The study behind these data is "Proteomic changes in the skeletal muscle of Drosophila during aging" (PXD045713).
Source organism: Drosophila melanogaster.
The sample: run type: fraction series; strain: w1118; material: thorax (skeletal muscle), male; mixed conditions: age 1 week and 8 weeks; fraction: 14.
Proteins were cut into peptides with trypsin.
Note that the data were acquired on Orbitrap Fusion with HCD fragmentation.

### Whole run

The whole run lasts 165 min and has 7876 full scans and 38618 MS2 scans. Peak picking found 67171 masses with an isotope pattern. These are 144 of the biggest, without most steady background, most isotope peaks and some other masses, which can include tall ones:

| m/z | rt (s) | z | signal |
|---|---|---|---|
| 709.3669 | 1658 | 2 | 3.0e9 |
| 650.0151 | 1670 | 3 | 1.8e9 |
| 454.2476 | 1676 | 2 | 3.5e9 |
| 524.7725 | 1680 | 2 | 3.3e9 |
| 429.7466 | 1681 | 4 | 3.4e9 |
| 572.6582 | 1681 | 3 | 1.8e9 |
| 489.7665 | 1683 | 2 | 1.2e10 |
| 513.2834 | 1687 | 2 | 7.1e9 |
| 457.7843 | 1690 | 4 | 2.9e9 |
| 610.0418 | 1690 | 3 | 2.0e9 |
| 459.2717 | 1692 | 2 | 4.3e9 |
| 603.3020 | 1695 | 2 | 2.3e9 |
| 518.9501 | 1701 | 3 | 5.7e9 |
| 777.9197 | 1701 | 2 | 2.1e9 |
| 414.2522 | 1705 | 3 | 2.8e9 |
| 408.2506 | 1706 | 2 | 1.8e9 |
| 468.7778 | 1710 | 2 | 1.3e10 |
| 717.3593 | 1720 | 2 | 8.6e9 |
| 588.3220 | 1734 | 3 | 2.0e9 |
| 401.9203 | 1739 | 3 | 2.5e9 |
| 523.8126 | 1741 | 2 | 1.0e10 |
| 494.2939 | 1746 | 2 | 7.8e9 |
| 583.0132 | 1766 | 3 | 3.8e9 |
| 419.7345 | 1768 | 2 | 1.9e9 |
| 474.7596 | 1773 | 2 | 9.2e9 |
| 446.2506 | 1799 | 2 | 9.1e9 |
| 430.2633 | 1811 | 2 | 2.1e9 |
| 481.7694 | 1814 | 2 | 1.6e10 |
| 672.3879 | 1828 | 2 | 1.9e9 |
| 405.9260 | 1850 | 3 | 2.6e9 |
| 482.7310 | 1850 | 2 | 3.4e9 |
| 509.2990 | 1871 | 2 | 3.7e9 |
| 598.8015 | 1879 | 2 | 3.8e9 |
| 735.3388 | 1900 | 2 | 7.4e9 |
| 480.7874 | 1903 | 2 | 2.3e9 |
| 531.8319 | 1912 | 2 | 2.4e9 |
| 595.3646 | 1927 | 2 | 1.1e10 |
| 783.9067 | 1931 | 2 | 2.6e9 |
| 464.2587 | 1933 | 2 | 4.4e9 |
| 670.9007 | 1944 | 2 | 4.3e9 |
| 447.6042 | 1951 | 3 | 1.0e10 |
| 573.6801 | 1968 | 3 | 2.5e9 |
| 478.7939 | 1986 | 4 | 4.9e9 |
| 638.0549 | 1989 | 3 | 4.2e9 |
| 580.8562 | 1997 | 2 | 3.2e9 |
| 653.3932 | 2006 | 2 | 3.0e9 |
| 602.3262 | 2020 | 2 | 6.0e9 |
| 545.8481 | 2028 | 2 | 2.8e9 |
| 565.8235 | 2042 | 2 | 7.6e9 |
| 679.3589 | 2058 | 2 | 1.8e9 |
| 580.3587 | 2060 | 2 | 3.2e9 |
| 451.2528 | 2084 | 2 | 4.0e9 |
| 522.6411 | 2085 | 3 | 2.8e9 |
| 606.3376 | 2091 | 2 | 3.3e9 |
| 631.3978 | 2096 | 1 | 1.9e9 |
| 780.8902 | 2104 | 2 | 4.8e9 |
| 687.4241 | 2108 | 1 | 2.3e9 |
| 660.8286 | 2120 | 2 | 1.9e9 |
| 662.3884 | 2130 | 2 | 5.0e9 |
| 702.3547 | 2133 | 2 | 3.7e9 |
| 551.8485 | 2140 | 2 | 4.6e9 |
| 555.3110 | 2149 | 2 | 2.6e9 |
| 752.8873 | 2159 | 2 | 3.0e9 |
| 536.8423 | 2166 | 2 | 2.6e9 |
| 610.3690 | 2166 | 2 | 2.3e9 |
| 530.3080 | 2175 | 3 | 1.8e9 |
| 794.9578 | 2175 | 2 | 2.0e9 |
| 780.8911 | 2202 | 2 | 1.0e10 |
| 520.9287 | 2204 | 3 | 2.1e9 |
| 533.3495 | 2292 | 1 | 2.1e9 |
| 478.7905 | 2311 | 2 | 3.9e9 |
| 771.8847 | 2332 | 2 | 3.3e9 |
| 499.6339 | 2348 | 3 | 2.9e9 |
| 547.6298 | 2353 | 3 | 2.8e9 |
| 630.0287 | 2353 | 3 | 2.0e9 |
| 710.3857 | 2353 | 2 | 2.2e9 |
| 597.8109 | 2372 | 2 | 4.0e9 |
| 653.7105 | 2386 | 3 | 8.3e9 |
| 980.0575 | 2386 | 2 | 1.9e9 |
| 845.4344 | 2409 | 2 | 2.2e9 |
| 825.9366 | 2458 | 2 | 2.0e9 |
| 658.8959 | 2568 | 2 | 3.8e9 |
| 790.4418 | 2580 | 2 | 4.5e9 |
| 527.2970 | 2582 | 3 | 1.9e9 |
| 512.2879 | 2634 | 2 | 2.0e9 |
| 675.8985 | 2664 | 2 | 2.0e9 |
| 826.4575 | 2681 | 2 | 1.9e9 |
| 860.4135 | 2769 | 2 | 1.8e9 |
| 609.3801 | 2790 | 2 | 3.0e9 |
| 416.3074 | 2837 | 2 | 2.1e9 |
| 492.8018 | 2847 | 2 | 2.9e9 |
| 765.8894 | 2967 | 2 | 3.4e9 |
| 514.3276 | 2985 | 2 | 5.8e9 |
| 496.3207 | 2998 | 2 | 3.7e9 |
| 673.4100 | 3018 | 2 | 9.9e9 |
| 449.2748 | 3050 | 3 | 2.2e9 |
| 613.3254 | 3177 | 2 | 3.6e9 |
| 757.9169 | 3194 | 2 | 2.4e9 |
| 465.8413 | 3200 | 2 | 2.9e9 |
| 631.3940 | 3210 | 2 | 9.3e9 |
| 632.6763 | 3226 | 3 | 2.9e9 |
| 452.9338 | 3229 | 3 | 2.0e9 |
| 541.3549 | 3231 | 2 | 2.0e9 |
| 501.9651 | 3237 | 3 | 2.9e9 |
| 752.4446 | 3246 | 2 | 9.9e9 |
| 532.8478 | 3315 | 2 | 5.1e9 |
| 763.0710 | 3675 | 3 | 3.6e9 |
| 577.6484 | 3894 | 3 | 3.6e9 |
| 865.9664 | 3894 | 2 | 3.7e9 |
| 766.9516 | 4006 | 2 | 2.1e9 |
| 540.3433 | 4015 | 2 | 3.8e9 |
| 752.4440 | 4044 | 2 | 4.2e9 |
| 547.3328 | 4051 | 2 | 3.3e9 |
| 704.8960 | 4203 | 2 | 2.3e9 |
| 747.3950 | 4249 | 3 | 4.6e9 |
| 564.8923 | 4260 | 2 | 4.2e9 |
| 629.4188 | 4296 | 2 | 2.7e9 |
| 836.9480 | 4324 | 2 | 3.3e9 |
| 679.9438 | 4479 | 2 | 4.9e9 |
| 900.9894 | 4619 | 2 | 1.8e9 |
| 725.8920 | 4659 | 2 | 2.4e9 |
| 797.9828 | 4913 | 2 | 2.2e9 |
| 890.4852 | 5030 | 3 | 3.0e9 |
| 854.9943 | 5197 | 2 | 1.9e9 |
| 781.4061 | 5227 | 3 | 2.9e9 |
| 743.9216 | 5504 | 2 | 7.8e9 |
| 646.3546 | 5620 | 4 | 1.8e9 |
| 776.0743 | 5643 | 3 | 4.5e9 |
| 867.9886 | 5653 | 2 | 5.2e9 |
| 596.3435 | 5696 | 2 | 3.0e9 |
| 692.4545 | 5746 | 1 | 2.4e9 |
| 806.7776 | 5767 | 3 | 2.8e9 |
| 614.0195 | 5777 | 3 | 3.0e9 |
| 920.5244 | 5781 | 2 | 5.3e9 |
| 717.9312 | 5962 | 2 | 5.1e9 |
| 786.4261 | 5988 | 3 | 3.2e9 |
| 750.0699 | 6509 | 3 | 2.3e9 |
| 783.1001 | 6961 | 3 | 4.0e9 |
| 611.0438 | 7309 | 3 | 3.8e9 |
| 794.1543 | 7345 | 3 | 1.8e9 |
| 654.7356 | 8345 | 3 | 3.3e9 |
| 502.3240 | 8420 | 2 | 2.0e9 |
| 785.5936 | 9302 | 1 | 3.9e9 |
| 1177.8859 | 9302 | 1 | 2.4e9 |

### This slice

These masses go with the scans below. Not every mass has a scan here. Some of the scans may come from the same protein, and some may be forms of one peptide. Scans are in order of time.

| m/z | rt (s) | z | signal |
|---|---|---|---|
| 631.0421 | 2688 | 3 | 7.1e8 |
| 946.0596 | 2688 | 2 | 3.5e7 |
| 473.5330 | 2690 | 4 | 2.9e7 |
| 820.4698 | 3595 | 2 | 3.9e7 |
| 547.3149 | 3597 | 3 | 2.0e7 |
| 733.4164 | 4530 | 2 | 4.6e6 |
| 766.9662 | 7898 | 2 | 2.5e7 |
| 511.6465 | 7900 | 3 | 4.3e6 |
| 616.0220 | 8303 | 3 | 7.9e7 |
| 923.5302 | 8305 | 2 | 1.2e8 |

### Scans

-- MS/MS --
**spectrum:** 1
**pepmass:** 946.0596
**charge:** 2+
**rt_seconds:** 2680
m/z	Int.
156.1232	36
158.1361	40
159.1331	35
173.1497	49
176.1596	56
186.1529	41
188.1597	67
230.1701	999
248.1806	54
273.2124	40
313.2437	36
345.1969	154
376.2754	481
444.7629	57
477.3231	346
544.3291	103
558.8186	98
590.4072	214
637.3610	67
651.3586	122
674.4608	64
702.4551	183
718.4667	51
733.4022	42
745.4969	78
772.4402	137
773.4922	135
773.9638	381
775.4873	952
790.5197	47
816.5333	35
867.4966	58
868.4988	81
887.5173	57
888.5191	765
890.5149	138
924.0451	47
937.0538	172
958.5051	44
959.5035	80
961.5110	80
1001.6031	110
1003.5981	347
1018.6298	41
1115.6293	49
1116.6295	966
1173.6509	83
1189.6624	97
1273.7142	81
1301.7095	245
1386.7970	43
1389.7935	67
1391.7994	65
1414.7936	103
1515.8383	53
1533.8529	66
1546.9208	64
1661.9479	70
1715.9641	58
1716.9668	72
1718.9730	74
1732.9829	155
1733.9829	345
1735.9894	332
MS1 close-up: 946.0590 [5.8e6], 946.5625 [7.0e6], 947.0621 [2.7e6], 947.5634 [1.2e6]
Rank 1: [TMT6plex]-DK[TMT6plex]ADLDGQLTK[TMT6plex]
Estimated confidence: secure
Fragment assignments: 230.17 (cleaved tag), 345.20 (b1), 376.28 (y1), 477.32 (y2), 544.33 (int. K[TMT6plex]AD), 558.82 (b6^2), 590.41 (y3), 651.36 (b8^2), 674.46 (a2), 702.46 (b2), 718.47 (y4), 745.50 (a3), 773.49 (b3), 773.96 (y10^2), 775.49 (y5), 888.52 (b4), 890.51 (y6), 937.05 (precursor-18^2), 1001.60 (b5), 1003.60 (y7), 1116.63 (b6), 1173.65 (b7), 1189.66 (y9), 1273.71 (a8), 1301.71 (b8), 1386.80 (a9), 1414.79 (b9), 1515.84 (b10), 1546.92 (y10)

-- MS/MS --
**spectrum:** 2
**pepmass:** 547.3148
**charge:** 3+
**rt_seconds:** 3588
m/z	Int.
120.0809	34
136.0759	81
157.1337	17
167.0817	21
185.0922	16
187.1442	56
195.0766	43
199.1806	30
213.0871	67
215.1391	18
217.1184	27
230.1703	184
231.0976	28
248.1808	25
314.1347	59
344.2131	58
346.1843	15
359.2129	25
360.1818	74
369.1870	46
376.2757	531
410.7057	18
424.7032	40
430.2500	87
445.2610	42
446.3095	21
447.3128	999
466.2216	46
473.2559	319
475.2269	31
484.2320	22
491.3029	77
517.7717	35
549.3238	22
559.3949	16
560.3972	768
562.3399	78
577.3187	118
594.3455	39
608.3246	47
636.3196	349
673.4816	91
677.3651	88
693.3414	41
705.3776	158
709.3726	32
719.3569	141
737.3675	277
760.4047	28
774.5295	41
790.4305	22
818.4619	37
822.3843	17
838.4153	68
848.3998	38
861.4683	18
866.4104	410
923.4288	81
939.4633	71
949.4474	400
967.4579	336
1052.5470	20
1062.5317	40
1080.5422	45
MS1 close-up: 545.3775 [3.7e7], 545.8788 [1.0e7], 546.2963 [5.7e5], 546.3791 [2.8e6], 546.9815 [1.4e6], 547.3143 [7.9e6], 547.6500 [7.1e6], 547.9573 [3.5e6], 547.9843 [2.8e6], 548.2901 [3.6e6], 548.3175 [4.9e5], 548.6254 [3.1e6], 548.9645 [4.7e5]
Rank 1: [TMT6plex]-NEYTETIIAK[TMT6plex]
Estimated confidence: secure
Fragment assignments: 136.08 (imm Y), 187.14 (int. TI-28), 213.09 (int. TE-18), 215.14 (int. TI), 230.17 (cleaved tag), 231.10 (int. TE), 344.21 (b1), 376.28 (y1), 445.26 (a2), 447.31 (y2), 473.26 (b2), 560.40 (y3), 608.32 (a3), 636.32 (b3), 673.48 (y4), 709.37 (a4), 719.36 (b4-18), 737.37 (b4), 774.53 (y5), 838.42 (a5), 848.40 (b5-18), 866.41 (b5), 939.46 (a6), 949.45 (b6-18), 967.46 (b6), 1052.55 (a7), 1062.53 (b7-18), 1080.54 (b7)
Probable co-eluting peptide: [TMT6plex]-EAFQLM[Oxidation]DADK[TMT6plex] (3+, m/z 547.96): 430.25 (b2), 491.30 (y2), 562.34 (y3), 577.32 (b3), 677.37 (y4), 705.38 (b4), 818.46 (b5)

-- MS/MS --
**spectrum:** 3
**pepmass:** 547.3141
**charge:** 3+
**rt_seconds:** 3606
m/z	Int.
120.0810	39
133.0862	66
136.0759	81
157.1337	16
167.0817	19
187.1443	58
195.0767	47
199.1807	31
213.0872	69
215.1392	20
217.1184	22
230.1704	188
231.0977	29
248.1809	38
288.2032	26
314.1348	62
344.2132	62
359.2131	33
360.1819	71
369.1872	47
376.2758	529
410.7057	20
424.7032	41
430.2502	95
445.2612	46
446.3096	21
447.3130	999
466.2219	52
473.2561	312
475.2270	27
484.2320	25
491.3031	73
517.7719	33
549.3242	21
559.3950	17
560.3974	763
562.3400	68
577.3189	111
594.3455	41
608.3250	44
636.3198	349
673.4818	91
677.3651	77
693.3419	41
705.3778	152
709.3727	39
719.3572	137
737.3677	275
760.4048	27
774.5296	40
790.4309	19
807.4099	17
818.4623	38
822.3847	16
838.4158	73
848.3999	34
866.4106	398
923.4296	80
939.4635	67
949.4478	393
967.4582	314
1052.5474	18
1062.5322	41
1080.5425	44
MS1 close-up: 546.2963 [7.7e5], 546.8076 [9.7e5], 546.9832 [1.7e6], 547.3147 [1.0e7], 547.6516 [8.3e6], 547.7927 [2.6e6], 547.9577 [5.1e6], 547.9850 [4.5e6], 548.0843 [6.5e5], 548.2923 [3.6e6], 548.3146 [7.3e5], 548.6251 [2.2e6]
Same precursor as scan 2 and at about the same time. The peaks in common include scan 2's b5, b6, b7, y1, y2, y3, y4 and y5.
Rank 1: [TMT6plex]-NEYTETIIAK[TMT6plex]
Estimated confidence: secure
Fragment assignments: 136.08 (imm Y), 187.14 (int. TI-28), 213.09 (int. TE-18), 215.14 (int. TI), 230.17 (cleaved tag), 231.10 (int. TE), 344.21 (b1), 376.28 (y1), 445.26 (a2), 447.31 (y2), 473.26 (b2), 560.40 (y3), 608.33 (a3), 636.32 (b3), 673.48 (y4), 709.37 (a4), 719.36 (b4-18), 737.37 (b4), 774.53 (y5), 838.42 (a5), 848.40 (b5-18), 866.41 (b5), 939.46 (a6), 949.45 (b6-18), 967.46 (b6), 1052.55 (a7), 1062.53 (b7-18), 1080.54 (b7)
Probable co-eluting peptide: [TMT6plex]-EAFQLM[Oxidation]DADK[TMT6plex] (3+, m/z 547.96): 430.25 (b2), 491.30 (y2), 562.34 (y3), 577.32 (b3), 677.37 (y4), 705.38 (b4), 818.46 (b5)

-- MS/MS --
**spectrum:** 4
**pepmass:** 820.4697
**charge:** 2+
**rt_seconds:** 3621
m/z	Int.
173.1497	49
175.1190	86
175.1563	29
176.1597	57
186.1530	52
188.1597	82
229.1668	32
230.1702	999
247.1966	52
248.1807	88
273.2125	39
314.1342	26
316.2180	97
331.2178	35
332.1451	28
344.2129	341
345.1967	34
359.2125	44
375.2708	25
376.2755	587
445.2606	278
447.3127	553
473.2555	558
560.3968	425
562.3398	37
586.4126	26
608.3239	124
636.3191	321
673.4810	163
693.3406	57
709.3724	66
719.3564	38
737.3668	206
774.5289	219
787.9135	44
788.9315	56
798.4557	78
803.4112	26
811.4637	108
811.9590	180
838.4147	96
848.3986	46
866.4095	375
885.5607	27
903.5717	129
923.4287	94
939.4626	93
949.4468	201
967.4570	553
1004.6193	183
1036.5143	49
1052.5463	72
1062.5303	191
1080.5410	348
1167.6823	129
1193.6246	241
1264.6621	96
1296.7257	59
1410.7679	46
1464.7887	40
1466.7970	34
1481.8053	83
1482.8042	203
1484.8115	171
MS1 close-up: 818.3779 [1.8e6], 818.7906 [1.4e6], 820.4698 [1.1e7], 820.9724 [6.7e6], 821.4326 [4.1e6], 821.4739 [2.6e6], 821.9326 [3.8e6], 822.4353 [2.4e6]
The same neutral mass as scan 2, at another charge. Shared peaks include scan 2's b5, b6, b7, y1, y2, y3, y4 and y5.
Rank 1: [TMT6plex]-NEYTETIIAK[TMT6plex]
Estimated confidence: secure
Fragment assignments: 230.17 (cleaved tag), 314.13 (int. TET-18), 316.22 (a1), 332.15 (int. TET), 344.21 (b1), 376.28 (y1), 445.26 (a2), 447.31 (y2), 473.26 (b2), 560.40 (y3), 608.32 (a3), 636.32 (b3), 673.48 (y4), 709.37 (a4), 719.36 (b4-18), 737.37 (b4), 774.53 (y5), 811.46 (precursor-18^2), 811.96 (precursor-17^2), 838.41 (a5), 848.40 (b5-18), 866.41 (b5), 885.56 (y6-18), 903.57 (y6), 939.46 (a6), 949.45 (b6-18), 967.46 (b6), 1004.62 (y7), 1052.55 (a7), 1062.53 (b7-18), 1080.54 (b7), 1167.68 (y8), 1193.62 (b8), 1264.66 (b9), 1296.73 (y9)

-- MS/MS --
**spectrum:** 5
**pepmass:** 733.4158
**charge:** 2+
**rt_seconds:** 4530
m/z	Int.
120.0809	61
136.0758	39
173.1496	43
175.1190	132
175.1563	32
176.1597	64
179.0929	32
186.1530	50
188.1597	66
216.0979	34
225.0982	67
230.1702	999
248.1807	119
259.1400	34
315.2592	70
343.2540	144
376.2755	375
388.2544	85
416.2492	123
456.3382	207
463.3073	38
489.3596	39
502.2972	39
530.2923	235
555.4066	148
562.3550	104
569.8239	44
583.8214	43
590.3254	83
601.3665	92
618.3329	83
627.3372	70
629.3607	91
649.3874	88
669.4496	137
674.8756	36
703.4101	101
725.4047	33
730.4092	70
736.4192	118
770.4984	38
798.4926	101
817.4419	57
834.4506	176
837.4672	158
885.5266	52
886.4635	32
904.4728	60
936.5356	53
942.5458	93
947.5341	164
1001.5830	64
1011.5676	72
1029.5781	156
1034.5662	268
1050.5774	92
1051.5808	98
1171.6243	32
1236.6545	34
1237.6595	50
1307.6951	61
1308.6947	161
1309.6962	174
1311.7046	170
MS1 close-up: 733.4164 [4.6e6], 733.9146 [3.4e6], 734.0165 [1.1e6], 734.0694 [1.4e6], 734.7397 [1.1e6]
Rank 1: [TMT6plex]-WNVTSSWK[TMT6plex]
Estimated confidence: secure
Fragment assignments: 230.17 (cleaved tag), 376.28 (y1), 388.25 (a1), 416.25 (b1), 502.30 (a2), 530.29 (b2), 562.36 (y2), 601.37 (a3), 629.36 (b3), 649.39 (y3), 730.41 (b4), 736.42 (y4), 817.44 (b5), 837.47 (y5), 886.46 (b6-18), 904.47 (b6), 936.54 (y6), 1050.58 (y7), 1051.58 (y7 iso1)

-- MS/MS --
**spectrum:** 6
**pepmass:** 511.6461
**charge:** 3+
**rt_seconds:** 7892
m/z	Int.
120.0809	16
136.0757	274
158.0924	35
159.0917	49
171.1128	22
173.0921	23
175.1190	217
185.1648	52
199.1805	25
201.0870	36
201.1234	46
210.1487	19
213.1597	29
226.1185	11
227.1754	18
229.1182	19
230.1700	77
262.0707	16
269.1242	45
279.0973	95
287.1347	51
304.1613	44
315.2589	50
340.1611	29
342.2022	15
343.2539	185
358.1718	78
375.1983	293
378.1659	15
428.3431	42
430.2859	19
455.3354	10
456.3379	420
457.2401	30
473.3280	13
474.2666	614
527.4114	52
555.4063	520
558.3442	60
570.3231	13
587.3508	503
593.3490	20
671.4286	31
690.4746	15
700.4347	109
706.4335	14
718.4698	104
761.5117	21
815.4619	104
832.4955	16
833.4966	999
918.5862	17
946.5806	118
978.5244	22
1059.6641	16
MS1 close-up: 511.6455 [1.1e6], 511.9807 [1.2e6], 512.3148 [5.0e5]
Rank 1: [TMT6plex]-LLVYDILVAER
Estimated confidence: secure
Fragment assignments: 136.08 (imm Y), 158.09 (y1-17), 171.11 (int. VA), 173.09 (int. AE-28), 175.12 (y1), 185.16 (int. LV-28), 199.18 (int. IL-28), 201.09 (int. AE), 201.12 (int. DI-28), 213.16 (int. LV), 227.18 (int. IL), 229.12 (int. DI), 230.17 (cleaved tag), 279.10 (int. YD), 287.13 (y2-17), 304.16 (y2), 315.26 (a1), 342.20 (int. DIL), 343.25 (b1), 358.17 (y3-17), 375.20 (y3), 378.17 (int. VYD), 428.34 (a2), 456.34 (b2), 457.24 (y4-17), 474.27 (y4), 527.41 (a3), 555.41 (b3), 570.32 (y5-17), 587.35 (y5), 690.47 (a4), 700.43 (y6), 718.47 (b4), 815.46 (y7), 833.50 (b5), 918.59 (a6), 946.58 (b6), 978.52 (y8), 1059.66 (b7)

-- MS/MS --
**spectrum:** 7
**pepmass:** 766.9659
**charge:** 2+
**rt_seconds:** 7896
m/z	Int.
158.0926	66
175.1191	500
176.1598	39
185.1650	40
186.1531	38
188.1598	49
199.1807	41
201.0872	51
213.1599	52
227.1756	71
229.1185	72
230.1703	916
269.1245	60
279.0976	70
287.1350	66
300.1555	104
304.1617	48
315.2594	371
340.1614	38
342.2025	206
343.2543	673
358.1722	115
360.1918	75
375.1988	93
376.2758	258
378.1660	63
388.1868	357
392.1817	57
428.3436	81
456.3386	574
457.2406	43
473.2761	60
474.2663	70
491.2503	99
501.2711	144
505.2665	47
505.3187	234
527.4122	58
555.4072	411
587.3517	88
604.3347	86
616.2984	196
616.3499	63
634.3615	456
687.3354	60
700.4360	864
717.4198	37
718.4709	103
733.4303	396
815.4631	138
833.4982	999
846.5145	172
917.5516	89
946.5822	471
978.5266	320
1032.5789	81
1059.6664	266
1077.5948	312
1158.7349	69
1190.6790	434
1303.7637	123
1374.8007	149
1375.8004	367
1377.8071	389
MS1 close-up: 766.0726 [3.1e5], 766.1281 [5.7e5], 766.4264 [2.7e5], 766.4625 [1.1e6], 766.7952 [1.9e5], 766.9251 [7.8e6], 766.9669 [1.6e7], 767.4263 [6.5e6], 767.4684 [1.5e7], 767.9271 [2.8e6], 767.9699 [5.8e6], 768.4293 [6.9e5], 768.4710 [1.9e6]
Same neutral mass as scan 6, in a different charge state and at about the same time. Recurring here: that scan's y1, y2, y3, y4, y5, y6, y7 and y8.
Rank 1: [TMT6plex]-LLVYDILVAER
Estimated confidence: secure
Fragment assignments: 158.09 (y1-17), 175.12 (y1), 185.17 (int. LV-28), 199.18 (int. IL-28), 201.09 (int. AE), 213.16 (int. LV), 227.18 (int. IL), 229.12 (int. DI), 230.17 (cleaved tag), 279.10 (int. YD), 287.14 (y2-17), 300.16 (int. VAE), 304.16 (y2), 315.26 (a1), 342.20 (int. DIL), 343.25 (b1), 358.17 (y3-17), 375.20 (y3), 378.17 (int. VYD), 392.18 (int. YDI), 428.34 (a2), 456.34 (b2), 457.24 (y4-17), 474.27 (y4), 491.25 (int. LVYD), 505.27 (int. YDIL), 527.41 (a3), 555.41 (b3), 587.35 (y5), 700.44 (y6), 718.47 (b4), 815.46 (y7), 833.50 (b5), 946.58 (b6), 978.53 (y8), 1059.67 (b7), 1077.59 (y9), 1158.73 (b8), 1190.68 (y10)

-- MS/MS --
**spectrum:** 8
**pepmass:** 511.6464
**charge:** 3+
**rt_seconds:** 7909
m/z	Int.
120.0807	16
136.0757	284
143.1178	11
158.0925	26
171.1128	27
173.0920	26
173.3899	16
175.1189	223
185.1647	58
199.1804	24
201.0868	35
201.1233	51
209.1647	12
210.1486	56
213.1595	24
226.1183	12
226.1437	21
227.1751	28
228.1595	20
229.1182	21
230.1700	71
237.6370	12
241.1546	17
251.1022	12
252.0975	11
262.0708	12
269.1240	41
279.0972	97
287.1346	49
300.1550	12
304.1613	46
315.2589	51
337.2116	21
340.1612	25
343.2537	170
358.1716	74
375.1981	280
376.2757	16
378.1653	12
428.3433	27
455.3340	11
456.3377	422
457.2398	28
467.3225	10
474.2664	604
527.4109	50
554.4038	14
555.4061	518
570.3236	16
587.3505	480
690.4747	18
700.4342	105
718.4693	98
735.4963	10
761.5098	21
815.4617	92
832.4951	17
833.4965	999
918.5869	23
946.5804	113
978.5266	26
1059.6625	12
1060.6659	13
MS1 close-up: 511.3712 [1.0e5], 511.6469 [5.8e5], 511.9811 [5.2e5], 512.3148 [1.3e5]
Same neutral mass as scan 7, in a different charge state and at about the same time. Recurring here: that scan's y1, y2, y3, y4, y5, y6, y7 and y8.
Rank 1: [TMT6plex]-LLVYDILVAER
Estimated confidence: secure
Fragment assignments: 136.08 (imm Y), 143.12 (int. VA-28), 158.09 (y1-17), 171.11 (int. VA), 173.09 (int. AE-28), 175.12 (y1), 185.16 (int. LV-28), 199.18 (int. IL-28), 201.09 (int. AE), 201.12 (int. DI-28), 213.16 (int. LV), 227.18 (int. IL), 229.12 (int. DI), 230.17 (cleaved tag), 237.64 (y4^2), 251.10 (int. YD-28), 279.10 (int. YD), 287.13 (y2-17), 300.16 (int. VAE), 304.16 (y2), 315.26 (a1), 343.25 (b1), 358.17 (y3-17), 375.20 (y3), 378.17 (int. VYD), 428.34 (a2), 456.34 (b2), 457.24 (y4-17), 474.27 (y4), 527.41 (a3), 555.41 (b3), 570.32 (y5-17), 587.35 (y5), 690.47 (a4), 700.43 (y6), 718.47 (b4), 815.46 (y7), 833.50 (b5), 918.59 (a6), 946.58 (b6), 978.53 (y8), 1059.66 (b7), 1060.67 (b7 iso1)

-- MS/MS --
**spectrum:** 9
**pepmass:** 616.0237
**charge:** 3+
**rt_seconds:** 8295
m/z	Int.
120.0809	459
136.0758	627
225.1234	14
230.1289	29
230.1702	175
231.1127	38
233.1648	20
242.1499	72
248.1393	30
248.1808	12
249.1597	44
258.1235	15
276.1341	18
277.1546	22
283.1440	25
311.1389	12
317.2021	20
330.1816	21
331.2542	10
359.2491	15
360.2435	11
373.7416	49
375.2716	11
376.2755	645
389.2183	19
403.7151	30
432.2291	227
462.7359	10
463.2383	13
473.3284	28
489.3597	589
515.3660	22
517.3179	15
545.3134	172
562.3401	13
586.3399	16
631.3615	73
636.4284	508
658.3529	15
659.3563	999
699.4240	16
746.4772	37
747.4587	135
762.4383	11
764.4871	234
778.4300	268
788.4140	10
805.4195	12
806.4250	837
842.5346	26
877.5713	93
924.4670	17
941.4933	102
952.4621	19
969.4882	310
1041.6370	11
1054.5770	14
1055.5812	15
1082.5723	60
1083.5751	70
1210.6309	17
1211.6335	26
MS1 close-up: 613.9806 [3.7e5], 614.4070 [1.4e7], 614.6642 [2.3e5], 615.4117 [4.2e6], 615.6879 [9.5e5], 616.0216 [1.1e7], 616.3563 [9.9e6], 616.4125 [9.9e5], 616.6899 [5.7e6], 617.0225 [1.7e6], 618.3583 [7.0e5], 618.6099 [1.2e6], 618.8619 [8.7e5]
Rank 1: [TMT6plex]-SDLNFYLQFLK[TMT6plex]
Estimated confidence: secure
Fragment assignments: 120.08 (imm F), 136.08 (imm Y), 230.17 (cleaved tag), 242.15 (int. LQ), 248.14 (int. QF-28), 249.16 (int. YL-28), 276.13 (int. QF), 277.15 (int. YL), 283.14 (int. FY-28), 311.14 (int. FY), 317.20 (b1), 359.25 (y1-17), 376.28 (y1), 389.22 (int. LQF), 432.23 (b2), 489.36 (y2), 517.32 (a3), 545.31 (b3), 631.36 (a4), 636.43 (y3), 659.36 (b4), 746.48 (y4-18), 747.46 (y4-17), 764.49 (y4), 778.43 (a5), 788.41 (b5-18), 806.43 (b5), 877.57 (y5), 941.49 (a6), 952.46 (b6-17), 969.49 (b6), 1054.58 (a7), 1055.58 (a7 iso1), 1082.57 (b7), 1083.58 (b7 iso1), 1210.63 (b8), 1211.63 (b8 iso1)

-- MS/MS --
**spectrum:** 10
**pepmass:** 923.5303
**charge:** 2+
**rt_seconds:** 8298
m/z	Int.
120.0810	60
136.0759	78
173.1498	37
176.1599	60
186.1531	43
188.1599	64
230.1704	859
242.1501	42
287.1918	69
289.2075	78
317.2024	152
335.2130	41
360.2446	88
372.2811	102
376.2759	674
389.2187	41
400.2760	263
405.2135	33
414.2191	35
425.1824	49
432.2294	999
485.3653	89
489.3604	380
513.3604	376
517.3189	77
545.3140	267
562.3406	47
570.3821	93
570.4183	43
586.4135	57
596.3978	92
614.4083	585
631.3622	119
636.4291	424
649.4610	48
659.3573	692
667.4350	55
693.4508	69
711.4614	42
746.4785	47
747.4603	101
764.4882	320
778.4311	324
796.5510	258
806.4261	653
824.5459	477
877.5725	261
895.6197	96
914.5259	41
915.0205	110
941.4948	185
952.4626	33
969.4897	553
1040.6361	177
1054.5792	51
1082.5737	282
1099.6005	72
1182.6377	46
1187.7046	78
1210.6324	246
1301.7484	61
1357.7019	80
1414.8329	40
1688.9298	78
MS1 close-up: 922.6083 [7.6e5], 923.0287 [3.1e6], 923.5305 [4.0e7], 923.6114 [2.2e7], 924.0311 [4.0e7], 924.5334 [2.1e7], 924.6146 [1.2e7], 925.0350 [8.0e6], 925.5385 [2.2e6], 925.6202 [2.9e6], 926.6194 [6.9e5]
The same neutral mass as scan 9, in a different charge state and at about the same time. Shared peaks include scan 9's b6, b7, b8, y1, y2, y3, y4 and y5.
Rank 1: [TMT6plex]-SDLNFYLQFLK[TMT6plex]
Estimated confidence: secure
Fragment assignments: 120.08 (imm F), 136.08 (imm Y), 230.17 (cleaved tag), 242.15 (int. LQ), 289.21 (a1), 317.20 (b1), 376.28 (y1), 389.22 (int. LQF), 405.21 (int. YLQ), 414.22 (b2-18), 425.18 (int. NFY), 432.23 (b2), 489.36 (y2), 517.32 (a3), 545.31 (b3), 631.36 (a4), 636.43 (y3), 659.36 (b4), 746.48 (y4-18), 747.46 (y4-17), 764.49 (y4), 778.43 (a5), 806.43 (b5), 877.57 (y5), 914.53 (precursor-18^2), 915.02 (precursor-17^2), 941.49 (a6), 952.46 (b6-17), 969.49 (b6), 1040.64 (y6), 1054.58 (a7), 1082.57 (b7), 1182.64 (a8), 1187.70 (y7), 1210.63 (b8), 1301.75 (y8), 1357.70 (b9), 1414.83 (y9)

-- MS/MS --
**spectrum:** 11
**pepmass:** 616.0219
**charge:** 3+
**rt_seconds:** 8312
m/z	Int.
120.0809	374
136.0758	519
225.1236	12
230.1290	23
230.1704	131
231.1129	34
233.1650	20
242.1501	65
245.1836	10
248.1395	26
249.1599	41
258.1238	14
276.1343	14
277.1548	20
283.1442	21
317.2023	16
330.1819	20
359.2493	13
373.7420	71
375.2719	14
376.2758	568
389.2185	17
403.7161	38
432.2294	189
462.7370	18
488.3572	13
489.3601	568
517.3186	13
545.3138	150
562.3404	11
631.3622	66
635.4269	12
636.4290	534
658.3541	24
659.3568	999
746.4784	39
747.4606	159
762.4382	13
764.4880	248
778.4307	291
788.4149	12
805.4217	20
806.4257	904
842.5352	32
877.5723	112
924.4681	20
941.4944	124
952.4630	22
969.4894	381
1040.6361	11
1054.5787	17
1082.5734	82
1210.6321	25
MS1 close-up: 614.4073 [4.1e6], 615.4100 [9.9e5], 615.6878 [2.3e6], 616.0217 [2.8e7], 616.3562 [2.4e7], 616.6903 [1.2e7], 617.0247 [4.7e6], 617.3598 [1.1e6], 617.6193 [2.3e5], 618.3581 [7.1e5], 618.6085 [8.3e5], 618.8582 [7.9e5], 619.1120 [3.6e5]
Same neutral mass as scan 10, at another charge and at about the same time. The peaks in common include scan 10's b7, b8, y1, y2, y3, y4, y5 and y6.
Rank 1: [TMT6plex]-SDLNFYLQFLK[TMT6plex]
Estimated confidence: secure
Fragment assignments: 120.08 (imm F), 136.08 (imm Y), 230.17 (cleaved tag), 242.15 (int. LQ), 245.18 (y2^2), 248.14 (int. QF-28), 249.16 (int. YL-28), 276.13 (int. QF), 277.15 (int. YL), 317.20 (b1), 359.25 (y1-17), 376.28 (y1), 389.22 (int. LQF), 432.23 (b2), 489.36 (y2), 517.32 (a3), 545.31 (b3), 631.36 (a4), 636.43 (y3), 659.36 (b4), 746.48 (y4-18), 747.46 (y4-17), 764.49 (y4), 778.43 (a5), 788.41 (b5-18), 806.43 (b5), 877.57 (y5), 941.49 (a6), 952.46 (b6-17), 969.49 (b6), 1040.64 (y6), 1054.58 (a7), 1082.57 (b7), 1210.63 (b8)

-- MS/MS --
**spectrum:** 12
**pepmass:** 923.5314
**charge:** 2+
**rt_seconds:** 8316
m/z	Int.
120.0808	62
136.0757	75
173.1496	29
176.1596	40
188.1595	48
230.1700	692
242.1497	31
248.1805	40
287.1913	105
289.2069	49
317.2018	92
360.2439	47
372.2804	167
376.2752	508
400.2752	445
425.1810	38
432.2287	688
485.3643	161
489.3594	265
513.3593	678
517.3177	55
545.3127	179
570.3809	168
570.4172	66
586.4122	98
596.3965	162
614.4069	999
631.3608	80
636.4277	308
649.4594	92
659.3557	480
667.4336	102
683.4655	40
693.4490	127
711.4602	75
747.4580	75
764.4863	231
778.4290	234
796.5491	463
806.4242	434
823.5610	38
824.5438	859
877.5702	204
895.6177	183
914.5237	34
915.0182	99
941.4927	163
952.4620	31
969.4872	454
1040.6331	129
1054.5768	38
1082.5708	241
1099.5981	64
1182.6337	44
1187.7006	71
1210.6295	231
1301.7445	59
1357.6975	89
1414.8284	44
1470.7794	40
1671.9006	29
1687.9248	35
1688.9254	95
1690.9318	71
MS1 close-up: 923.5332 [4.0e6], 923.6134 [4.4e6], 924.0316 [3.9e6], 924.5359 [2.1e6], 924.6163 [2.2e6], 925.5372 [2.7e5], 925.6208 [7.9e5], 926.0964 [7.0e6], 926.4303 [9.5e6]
The same neutral mass as scan 9, at another charge and at about the same time. Recurring here: scan 9's b6, b7, b8, y1, y2, y3, y4 and y5.
Rank 1: [TMT6plex]-SDLNFYLQFLK[TMT6plex]
Estimated confidence: secure
Fragment assignments: 120.08 (imm F), 136.08 (imm Y), 230.17 (cleaved tag), 242.15 (int. LQ), 289.21 (a1), 317.20 (b1), 376.28 (y1), 425.18 (int. NFY), 432.23 (b2), 489.36 (y2), 517.32 (a3), 545.31 (b3), 631.36 (a4), 636.43 (y3), 659.36 (b4), 747.46 (y4-17), 764.49 (y4), 778.43 (a5), 806.42 (b5), 877.57 (y5), 914.52 (precursor-18^2), 915.02 (precursor-17^2), 941.49 (a6), 952.46 (b6-17), 969.49 (b6), 1040.63 (y6), 1054.58 (a7), 1082.57 (b7), 1182.63 (a8), 1187.70 (y7), 1210.63 (b8), 1301.74 (y8), 1357.70 (b9), 1414.83 (y9), 1470.78 (b10)

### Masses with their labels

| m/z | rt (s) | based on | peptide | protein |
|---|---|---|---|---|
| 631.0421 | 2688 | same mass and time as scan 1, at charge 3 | [TMT6plex]-DK[TMT6plex]ADLDGQLTK[TMT6plex] | Trx2 |
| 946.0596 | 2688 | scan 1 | [TMT6plex]-DK[TMT6plex]ADLDGQLTK[TMT6plex] | Trx2 |
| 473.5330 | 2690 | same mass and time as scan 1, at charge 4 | [TMT6plex]-DK[TMT6plex]ADLDGQLTK[TMT6plex] | Trx2 |
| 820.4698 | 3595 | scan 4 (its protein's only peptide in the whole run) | [TMT6plex]-NEYTETIIAK[TMT6plex] | Rpn2 (rests on one peptide) |
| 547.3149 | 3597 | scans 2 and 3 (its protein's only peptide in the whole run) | [TMT6plex]-NEYTETIIAK[TMT6plex] | Rpn2 (rests on one peptide) |
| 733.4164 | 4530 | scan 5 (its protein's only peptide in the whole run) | [TMT6plex]-WNVTSSWK[TMT6plex] | Nup44A (rests on one peptide) |
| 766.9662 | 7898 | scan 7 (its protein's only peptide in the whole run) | [TMT6plex]-LLVYDILVAER | LP12049p (Q9VVM2) (rests on one peptide) |
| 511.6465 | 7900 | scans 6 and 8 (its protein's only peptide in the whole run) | [TMT6plex]-LLVYDILVAER | LP12049p (Q9VVM2) (rests on one peptide) |
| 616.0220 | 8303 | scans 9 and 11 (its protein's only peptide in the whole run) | [TMT6plex]-SDLNFYLQFLK[TMT6plex] | VhaSFD (rests on one peptide) |
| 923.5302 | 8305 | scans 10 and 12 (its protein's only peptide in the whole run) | [TMT6plex]-SDLNFYLQFLK[TMT6plex] | VhaSFD (rests on one peptide) |